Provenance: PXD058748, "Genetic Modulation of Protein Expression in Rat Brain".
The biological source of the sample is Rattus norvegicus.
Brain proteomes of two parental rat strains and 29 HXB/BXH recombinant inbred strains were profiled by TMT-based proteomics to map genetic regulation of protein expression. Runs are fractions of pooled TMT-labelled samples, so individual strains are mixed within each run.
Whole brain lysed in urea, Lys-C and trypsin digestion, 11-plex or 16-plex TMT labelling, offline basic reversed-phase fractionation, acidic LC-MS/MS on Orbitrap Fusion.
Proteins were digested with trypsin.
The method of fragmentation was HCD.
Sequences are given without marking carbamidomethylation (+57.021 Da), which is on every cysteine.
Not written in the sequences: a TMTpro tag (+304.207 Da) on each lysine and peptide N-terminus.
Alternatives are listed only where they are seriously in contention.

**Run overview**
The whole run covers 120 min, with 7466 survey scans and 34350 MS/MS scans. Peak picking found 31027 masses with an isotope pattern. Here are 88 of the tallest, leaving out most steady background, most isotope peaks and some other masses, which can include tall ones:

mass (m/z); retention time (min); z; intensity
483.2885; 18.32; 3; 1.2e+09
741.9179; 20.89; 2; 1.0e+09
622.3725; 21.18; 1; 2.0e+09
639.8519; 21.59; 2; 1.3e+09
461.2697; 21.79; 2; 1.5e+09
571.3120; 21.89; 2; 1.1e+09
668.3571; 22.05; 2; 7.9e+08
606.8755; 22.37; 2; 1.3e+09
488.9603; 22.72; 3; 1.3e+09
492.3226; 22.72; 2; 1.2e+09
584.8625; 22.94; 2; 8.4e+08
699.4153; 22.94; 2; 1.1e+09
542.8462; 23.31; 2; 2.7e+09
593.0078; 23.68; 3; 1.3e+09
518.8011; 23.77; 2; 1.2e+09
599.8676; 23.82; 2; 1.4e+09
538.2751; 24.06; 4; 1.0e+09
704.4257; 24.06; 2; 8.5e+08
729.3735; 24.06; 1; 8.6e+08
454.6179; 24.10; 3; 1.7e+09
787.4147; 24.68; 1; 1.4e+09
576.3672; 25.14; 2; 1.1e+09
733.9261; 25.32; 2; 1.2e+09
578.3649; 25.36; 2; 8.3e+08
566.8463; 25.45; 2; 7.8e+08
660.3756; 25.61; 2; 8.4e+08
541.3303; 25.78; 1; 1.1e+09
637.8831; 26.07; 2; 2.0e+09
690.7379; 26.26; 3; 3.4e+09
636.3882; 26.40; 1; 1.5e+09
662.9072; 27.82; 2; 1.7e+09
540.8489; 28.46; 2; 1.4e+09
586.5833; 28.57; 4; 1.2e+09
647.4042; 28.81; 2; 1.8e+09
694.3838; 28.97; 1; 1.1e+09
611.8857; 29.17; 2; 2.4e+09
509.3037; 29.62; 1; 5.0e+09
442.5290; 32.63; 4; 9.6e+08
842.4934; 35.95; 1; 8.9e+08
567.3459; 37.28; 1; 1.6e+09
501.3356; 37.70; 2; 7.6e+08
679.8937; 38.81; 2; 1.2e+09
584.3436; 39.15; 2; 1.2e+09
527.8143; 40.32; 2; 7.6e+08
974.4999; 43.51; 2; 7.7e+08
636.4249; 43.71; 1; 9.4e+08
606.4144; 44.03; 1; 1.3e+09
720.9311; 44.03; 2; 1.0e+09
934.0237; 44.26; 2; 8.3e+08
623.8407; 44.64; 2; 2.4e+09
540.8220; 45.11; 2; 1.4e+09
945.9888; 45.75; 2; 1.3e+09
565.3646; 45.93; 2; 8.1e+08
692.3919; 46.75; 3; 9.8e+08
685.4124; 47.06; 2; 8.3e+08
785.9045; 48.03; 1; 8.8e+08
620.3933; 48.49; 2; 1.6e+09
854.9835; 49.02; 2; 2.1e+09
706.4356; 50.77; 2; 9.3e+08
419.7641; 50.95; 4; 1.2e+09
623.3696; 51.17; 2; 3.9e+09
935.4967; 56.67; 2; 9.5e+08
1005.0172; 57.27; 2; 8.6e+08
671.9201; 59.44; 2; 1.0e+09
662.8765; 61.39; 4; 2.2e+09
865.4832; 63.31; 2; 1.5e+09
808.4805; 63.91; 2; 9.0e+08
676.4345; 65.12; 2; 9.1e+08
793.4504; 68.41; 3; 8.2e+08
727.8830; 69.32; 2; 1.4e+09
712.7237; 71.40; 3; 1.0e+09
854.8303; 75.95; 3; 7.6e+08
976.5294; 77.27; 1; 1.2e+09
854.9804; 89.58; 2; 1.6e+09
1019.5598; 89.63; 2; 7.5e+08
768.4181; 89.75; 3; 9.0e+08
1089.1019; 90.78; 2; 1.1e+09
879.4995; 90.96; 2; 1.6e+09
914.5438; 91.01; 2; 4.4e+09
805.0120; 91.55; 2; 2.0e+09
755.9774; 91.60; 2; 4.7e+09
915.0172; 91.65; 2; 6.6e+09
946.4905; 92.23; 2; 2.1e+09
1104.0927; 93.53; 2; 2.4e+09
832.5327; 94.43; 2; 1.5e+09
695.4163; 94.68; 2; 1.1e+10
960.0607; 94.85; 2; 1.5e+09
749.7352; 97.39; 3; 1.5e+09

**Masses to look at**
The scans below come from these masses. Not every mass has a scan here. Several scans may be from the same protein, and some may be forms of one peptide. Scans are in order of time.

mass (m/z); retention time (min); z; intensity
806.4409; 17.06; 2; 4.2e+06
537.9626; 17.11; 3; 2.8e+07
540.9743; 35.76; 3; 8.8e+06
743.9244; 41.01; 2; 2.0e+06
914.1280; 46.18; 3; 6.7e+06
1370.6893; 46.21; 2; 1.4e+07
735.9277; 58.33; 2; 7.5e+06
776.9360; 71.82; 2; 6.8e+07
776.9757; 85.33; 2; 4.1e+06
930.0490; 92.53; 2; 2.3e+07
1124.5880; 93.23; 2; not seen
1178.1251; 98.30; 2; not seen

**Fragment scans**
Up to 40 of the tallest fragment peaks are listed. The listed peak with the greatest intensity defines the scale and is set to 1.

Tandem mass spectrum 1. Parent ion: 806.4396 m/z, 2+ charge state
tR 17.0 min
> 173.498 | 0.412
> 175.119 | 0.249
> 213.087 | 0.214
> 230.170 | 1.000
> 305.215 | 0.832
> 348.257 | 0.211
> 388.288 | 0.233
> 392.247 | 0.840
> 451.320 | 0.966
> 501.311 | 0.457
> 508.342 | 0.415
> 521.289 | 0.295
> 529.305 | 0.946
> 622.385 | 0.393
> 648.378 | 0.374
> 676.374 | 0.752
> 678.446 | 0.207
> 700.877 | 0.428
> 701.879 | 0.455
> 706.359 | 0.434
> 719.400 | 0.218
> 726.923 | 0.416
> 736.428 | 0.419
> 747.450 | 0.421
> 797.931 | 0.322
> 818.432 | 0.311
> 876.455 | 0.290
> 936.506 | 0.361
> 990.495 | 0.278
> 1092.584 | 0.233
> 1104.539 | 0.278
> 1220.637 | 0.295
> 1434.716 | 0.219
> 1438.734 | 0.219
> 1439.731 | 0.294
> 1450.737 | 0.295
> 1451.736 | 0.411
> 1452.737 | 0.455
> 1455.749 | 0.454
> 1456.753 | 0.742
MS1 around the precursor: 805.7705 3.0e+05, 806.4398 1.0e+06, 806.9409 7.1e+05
Peak labels: 451.320: y1 +K; 508.342: y2 +G; 622.385: y3 +N; 736.428: y4 +N; 936.506: y6 +EA; 1220.637: y8 +HF; 392.247: b1 +S; 529.305: b2 +H; 676.374: b3 +F; 876.455: b5 +EA; 990.495: b6 +N; 1104.539: b7 +N; 719.400: y4-NH3; 501.311: a2; 648.378: a3; 797.931: p-NH3²⁺; 305.215: intact tag
Peptide: SHFEANNGK
Reliability: 99%

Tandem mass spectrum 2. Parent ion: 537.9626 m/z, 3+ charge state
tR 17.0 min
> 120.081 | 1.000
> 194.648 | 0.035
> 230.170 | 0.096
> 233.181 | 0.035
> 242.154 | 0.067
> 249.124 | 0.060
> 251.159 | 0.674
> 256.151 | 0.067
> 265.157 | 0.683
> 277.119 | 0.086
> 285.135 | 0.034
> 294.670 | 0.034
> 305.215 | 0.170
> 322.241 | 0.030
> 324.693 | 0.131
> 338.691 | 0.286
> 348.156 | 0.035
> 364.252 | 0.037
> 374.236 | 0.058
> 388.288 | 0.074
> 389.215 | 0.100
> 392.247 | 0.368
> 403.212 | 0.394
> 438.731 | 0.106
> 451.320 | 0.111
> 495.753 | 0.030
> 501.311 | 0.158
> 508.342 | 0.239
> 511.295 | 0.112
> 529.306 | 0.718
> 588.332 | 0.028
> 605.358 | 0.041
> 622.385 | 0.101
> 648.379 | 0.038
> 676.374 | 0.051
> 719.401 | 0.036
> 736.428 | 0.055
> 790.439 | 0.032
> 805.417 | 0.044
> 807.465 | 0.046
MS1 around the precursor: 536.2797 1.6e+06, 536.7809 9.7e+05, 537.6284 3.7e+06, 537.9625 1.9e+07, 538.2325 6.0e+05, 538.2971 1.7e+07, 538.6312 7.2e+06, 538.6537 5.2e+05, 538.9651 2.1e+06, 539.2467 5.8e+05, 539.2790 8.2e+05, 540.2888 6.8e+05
The same neutral mass as scan 1, at another charge and at about the same time. Shared peaks include that scan's b1, b2, b3, y1, y2, y3 and y4.
Peak labels: 451.320: y1 +K; 508.342: y2 +G; 622.385: y3 +N; 736.428: y4 +N; 807.465: y5 +A; 392.247: b1 +S; 529.306: b2 +H; 265.157: b2²⁺; 676.374: b3 +F; 338.691: b3²⁺; 805.417: b4 +E; 403.212: b4²⁺; 438.731: b5²⁺ +A; 495.753: b6²⁺ +N; 605.358: y3-NH3; 719.401: y4-NH3; 790.439: y5-NH3; 511.295: b2-H2O; 256.151: b2-H2O²⁺; 364.252: a1; 501.311: a2; 648.379: a3; 249.124: internal FE-CO; 277.119: internal FE; 285.135: internal HF; 348.156: internal FEA; 120.081: imm(F); 305.215: intact tag
Peptide: SHFEANNGK
Reliability: 99%

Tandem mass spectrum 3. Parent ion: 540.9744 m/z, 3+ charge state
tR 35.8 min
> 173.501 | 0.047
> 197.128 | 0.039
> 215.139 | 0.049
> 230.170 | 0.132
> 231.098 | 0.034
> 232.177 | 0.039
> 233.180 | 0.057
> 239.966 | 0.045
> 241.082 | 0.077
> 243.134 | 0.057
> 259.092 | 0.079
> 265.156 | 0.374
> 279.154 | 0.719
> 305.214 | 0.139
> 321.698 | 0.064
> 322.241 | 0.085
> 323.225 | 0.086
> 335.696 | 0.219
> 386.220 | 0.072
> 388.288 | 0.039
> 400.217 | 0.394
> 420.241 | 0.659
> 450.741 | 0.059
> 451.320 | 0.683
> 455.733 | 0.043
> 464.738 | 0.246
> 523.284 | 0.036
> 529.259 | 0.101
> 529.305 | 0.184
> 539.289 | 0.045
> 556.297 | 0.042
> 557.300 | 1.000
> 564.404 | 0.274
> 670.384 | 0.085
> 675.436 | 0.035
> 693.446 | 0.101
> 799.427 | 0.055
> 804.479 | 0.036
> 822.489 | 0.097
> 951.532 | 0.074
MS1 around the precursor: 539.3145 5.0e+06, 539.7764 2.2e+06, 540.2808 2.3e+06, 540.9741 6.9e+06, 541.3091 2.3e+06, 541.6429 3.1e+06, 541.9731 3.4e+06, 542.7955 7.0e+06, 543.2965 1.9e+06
Peak labels: 451.320: y1 +K; 564.404: y2 +I; 693.446: y3 +E; 822.489: y4 +E; 951.532: y5 +E; 420.241: b1 +D; 557.300: b2 +H; 279.154: b2²⁺; 670.384: b3 +L; 335.696: b3²⁺; 799.427: b4 +E; 400.217: b4²⁺; 464.738: b5²⁺ +E; 529.259: b6²⁺ +E; 675.436: y3-H2O; 804.479: y4-H2O; 539.289: b2-H2O; 455.733: b5-H2O²⁺; 529.305: a2; 215.139: internal LE-CO; 231.098: internal EE-CO; 241.082: internal EE-H2O; 243.134: internal LE; 259.092: internal EE; 305.214: intact tag
Peptide: DHLEEEIK
Reliability: 99%

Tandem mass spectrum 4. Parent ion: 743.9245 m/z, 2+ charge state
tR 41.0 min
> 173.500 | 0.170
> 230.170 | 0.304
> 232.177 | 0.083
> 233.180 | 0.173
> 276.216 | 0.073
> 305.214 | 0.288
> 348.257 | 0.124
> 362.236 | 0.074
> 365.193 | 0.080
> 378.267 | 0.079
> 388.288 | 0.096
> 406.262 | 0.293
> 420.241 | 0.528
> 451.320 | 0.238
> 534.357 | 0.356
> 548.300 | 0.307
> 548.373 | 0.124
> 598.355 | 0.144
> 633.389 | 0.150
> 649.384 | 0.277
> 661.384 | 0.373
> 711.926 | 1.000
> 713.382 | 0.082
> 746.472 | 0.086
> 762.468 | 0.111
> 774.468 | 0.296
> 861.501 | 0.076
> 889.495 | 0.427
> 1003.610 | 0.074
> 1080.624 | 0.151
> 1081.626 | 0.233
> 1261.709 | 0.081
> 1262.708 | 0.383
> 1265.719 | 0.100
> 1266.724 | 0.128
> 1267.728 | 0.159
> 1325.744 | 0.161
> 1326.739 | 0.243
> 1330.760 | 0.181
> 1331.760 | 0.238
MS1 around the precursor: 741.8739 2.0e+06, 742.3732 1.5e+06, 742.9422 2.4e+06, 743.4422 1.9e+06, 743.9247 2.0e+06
Peak labels: 451.320: y1 +K; 598.355: y2 +M[Oxidation]; 713.382: y3 +D; 420.241: b1 +D; 548.300: b2 +Q; 661.384: b3 +L; 774.468: b4 +I; 889.495: b5 +D; 534.357: y2-CH4SO; 649.384: y3-CH4SO; 762.468: y4-CH4SO; 1003.610: y6-CH4SO; 633.389: a3; 746.472: a4; 861.501: a5; 711.926: p-CH4SO²⁺; 305.214: intact tag
Peptide: DQLIDM[Oxidation]K
Reliability: 99%

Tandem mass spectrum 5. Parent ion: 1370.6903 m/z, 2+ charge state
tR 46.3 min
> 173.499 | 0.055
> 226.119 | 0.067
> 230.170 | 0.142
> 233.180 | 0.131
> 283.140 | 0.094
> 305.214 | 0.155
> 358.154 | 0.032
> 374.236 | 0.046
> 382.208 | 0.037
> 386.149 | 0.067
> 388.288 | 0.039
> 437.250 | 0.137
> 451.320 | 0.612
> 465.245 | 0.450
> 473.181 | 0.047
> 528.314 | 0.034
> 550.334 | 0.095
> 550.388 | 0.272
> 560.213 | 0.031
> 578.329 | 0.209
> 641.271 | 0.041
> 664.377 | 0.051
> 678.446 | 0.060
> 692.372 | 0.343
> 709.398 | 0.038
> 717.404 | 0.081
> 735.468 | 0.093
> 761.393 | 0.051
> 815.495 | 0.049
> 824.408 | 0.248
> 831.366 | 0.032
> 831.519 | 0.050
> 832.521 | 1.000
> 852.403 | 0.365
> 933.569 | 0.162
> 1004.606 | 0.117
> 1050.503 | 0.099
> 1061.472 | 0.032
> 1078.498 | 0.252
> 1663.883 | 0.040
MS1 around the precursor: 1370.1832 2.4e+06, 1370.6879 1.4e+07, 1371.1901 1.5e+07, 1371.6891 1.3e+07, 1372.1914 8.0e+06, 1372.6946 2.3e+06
Peak labels: 451.320: y1 +K; 550.388: y2 +V; 678.446: y3 +Q; 735.468: y4 +G; 832.521: y5 +P; 933.569: y6 +T; 1004.606: y7 +A; 465.245: b1 +C; 578.329: b2 +L; 692.372: b3 +N; 852.403: b4 +C; 1078.498: b6 +PE; 815.495: y5-NH3; 1061.472: b6-NH3; 437.250: a1; 550.334: a2; 664.377: a3; 824.408: a4; 1050.503: a6; 226.119: internal PQ; 283.140: internal PGQ; 382.208: internal PGQV; 386.149: internal PQC; 473.181: internal PQCS; 560.213: internal PQCSS; 305.214: intact tag
Peptide: CLNCPEPQCSSVATPGQVK
Reliability: 99%

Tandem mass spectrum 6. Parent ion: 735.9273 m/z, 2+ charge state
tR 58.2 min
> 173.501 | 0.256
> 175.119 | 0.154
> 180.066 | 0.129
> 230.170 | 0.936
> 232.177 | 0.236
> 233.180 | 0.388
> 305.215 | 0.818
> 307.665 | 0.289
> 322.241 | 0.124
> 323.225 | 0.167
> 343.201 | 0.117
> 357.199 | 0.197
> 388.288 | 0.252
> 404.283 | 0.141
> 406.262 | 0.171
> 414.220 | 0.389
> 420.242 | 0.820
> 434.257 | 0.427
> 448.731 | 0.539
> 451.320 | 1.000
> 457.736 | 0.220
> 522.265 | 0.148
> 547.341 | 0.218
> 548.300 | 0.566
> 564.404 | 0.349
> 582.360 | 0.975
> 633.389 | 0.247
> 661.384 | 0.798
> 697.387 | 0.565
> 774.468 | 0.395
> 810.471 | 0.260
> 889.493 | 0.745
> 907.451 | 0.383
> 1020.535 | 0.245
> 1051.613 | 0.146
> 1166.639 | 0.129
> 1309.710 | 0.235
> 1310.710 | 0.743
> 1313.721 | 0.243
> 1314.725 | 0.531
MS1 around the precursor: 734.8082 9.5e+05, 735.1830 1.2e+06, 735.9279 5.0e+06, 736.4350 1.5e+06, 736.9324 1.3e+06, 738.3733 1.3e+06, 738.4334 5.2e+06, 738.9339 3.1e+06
Compared with scan 4, this peptide measures about 15.99 Da lighter. Recurring here: that scan's b1, b2, b3, b4, b5 and y1. Moved by the same mass: scan 4's y2 to 582.360, y3 to 697.387.
Peak labels: 451.320: y1 +K; 582.360: y2 +M; 697.387: y3 +D; 810.471: y4 +I; 1051.613: y6 +QL; 420.242: b1 +D; 548.300: b2 +Q; 661.384: b3 +L; 774.468: b4 +I; 889.493: b5 +D; 1020.535: b6 +M; 633.389: a3; 305.215: intact tag
Peptide: DQLIDMK
Reliability: 99%

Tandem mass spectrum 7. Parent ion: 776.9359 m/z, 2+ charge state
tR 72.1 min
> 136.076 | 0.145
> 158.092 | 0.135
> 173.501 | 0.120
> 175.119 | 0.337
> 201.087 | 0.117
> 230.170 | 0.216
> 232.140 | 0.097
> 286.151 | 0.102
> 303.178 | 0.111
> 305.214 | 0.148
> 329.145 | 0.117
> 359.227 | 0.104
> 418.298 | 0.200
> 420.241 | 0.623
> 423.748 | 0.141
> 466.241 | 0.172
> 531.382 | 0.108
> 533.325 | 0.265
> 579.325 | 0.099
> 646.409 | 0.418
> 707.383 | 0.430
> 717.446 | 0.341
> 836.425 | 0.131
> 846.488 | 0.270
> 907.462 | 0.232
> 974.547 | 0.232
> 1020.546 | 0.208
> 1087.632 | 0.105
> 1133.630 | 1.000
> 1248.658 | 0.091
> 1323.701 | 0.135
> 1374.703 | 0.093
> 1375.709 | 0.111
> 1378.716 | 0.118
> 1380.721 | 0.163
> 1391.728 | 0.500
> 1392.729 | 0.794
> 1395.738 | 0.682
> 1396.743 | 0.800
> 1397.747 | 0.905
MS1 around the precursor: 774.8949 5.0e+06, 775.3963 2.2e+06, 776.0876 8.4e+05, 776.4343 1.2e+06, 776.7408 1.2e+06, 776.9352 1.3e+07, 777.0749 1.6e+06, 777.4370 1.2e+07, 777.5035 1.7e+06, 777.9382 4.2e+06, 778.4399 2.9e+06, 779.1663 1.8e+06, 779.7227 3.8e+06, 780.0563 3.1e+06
Peak labels: 175.119: y1 +R; 232.140: y2 +G; 303.178: y3 +A; 466.241: y4 +Y; 579.325: y5 +L; 707.383: y6 +Q; 836.425: y7 +E; 907.462: y8 +A; 1020.546: y9 +L; 1133.630: y10 +L; 420.241: b1 +D; 533.325: b2 +L; 646.409: b3 +L; 717.446: b4 +A; 846.488: b5 +E; 974.547: b6 +Q; 1087.632: b7 +L; 158.092: y1-NH3; 286.151: y3-NH3; 201.087: internal AE; 329.145: internal AEQ; 136.076: imm(Y); 305.214: intact tag
Peptide: DLLAEQLYAGR
Reliability: 99%

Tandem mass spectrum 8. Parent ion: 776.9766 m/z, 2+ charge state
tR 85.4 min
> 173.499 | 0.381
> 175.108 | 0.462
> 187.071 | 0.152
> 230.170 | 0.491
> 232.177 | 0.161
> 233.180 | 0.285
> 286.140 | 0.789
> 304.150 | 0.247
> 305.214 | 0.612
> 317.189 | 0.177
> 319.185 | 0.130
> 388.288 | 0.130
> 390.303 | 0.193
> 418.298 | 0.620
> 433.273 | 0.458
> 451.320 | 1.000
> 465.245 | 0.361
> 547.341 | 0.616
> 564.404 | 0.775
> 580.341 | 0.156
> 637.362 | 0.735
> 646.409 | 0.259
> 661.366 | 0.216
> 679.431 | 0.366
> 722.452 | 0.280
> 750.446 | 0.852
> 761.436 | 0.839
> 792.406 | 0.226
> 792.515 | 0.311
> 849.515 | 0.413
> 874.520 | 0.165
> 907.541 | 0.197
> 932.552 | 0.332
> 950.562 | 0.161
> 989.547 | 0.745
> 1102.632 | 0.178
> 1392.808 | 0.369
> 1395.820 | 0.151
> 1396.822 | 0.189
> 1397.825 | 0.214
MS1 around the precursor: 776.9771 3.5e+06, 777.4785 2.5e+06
Peak labels: 451.320: y1 +K; 564.404: y2 +I; 679.431: y3 +D; 792.515: y4 +I; 907.541: y5 +D; 418.298: b1 +L; 547.341: b2 +E; 646.409: b3 +V; 761.436: b4 +D; 874.520: b5 +I; 989.547: b6 +D; 1102.632: b7 +I; 390.303: a1; 305.214: intact tag
Peptide: LEVDIDIK
Reliability: 99%

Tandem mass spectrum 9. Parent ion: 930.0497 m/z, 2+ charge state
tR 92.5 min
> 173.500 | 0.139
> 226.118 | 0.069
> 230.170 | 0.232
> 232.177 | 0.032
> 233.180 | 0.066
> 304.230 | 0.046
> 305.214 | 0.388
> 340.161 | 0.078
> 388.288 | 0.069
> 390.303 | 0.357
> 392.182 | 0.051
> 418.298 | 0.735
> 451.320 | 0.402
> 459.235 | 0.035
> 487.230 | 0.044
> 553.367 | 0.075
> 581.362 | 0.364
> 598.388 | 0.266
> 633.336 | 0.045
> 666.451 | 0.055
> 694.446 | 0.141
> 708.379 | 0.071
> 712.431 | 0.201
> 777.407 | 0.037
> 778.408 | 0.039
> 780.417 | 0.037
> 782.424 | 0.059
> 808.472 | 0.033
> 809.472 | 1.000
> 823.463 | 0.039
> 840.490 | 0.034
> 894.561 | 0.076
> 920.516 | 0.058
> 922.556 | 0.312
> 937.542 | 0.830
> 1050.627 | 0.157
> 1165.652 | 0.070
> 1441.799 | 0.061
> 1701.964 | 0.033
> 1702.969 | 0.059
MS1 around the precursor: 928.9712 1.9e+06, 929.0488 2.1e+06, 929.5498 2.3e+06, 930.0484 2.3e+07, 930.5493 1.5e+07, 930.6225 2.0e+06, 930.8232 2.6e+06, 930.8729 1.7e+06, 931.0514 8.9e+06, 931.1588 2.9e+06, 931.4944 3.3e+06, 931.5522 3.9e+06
Peak labels: 451.320: y1 +K; 598.388: y2 +F; 712.431: y3 +N; 840.490: y4 +Q; 937.542: y5 +P; 1050.627: y6 +L; 1165.652: y7 +D; 1441.799: y9 +YL; 418.298: b1 +I; 581.362: b2 +Y; 694.446: b3 +L; 809.472: b4 +D; 922.556: b5 +L; 823.463: y4-NH3; 920.516: y5-NH3; 390.303: a1; 553.367: a2; 666.451: a3; 894.561: a5; 226.118: internal PQ; 340.161: internal PQN; 392.182: internal YLD; 487.230: internal PQNF; 305.214: intact tag
Peptide: IYLDLPQNFK
Reliability: 99%

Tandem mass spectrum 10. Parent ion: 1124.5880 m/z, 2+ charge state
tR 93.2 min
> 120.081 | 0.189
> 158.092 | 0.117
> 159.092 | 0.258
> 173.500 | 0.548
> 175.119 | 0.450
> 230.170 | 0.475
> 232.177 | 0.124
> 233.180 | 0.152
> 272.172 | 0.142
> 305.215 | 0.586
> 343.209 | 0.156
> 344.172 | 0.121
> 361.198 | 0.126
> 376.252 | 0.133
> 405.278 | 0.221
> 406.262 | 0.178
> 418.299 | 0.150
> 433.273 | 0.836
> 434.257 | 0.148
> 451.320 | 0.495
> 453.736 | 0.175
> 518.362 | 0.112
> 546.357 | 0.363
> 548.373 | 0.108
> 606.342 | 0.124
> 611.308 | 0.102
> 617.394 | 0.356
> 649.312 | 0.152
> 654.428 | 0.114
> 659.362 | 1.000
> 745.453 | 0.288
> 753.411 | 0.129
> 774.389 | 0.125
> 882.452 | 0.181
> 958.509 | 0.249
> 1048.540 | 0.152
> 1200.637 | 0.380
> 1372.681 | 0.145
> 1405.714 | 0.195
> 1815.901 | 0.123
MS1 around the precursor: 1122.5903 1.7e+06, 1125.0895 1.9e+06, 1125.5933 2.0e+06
Peak labels: 175.119: y1 +R; 361.198: y2 +W; 659.362: y5 +VAQ; 774.389: y6 +D; 958.509: y8 +AI; 1200.637: y10 +LE; 1372.681: y12 +GD; 1815.901: y16; 433.273: b1 +Q; 546.357: b2 +L; 617.394: b3 +A; 745.453: b4 +Q; 1048.540: b7 +MGD; 158.092: y1-NH3; 344.172: y2-NH3; 405.278: a1; 518.362: a2; 159.092: imm(W); 305.215: intact tag
Peptide: QLAQMGDLEAIDVAQWR
Reliability: 99%

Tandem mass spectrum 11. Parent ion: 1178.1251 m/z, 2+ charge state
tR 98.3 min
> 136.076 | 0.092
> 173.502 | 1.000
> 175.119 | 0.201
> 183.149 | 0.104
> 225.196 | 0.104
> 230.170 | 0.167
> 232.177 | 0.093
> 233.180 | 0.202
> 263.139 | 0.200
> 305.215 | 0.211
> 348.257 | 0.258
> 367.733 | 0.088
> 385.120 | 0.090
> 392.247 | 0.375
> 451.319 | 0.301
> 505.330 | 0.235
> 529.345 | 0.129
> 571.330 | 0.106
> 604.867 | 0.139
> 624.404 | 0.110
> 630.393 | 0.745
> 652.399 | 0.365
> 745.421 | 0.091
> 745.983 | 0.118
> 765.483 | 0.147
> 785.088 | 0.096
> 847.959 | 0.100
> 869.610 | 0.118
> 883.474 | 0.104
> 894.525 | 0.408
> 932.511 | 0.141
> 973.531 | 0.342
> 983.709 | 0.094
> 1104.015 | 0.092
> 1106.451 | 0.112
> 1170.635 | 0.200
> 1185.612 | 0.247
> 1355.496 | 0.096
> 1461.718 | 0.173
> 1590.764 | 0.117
Peak labels: 175.119: y1 +R; 529.345: y4 +LLQ; 630.393: y5 +T; 745.421: y6 +D; 973.531: y8 +VE; 1185.612: y10 +PD; 1461.718: y12 +FE; 1590.764: y13 +E; 392.247: b1 +S; 505.330: b2 +L; 652.399: b3 +F; 765.483: b4 +L; 894.525: b5 +E; 1170.635: b7 +FE; 624.404: a3; 305.215: intact tag
Peptide: SLFLEFEPDVEDTLLQR
Reliability: 99%

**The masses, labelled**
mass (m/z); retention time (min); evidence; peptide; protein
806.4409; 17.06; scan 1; SHFEANNGK; Lars1
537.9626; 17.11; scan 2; SHFEANNGK; Lars1
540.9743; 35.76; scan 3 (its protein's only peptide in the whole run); DHLEEEIK; Trip11 (rests on one peptide)
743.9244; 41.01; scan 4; DQLIDM[Oxidation]K; Fga
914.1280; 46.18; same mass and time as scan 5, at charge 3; CLNCPEPQCSSVATPGQVK; Rnf14
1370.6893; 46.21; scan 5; CLNCPEPQCSSVATPGQVK; Rnf14
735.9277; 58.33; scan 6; DQLIDMK; Fga
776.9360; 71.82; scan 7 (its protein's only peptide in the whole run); DLLAEQLYAGR; Them6 (rests on one peptide)
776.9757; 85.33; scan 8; LEVDIDIK; Fga
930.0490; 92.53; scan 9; IYLDLPQNFK; Rnf14
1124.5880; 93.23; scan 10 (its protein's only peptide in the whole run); QLAQMGDLEAIDVAQWR; Adprh (rests on one peptide)
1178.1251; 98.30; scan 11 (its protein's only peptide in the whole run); SLFLEFEPDVEDTLLQR; Radil (rests on one peptide)

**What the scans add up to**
- Scans 4, 6 and 8: 2 peptides of Fibrinogen alpha chain (Fga, P06399). These scans cover residues 162-168 and 170-177 of its 782 residues.
- Scans 5 and 9: 2 peptides of E3 ubiquitin-protein ligase RNF14 (Rnf14, A6J3G1). These scans cover residues 38-47 and 267-285 of its 479 residues.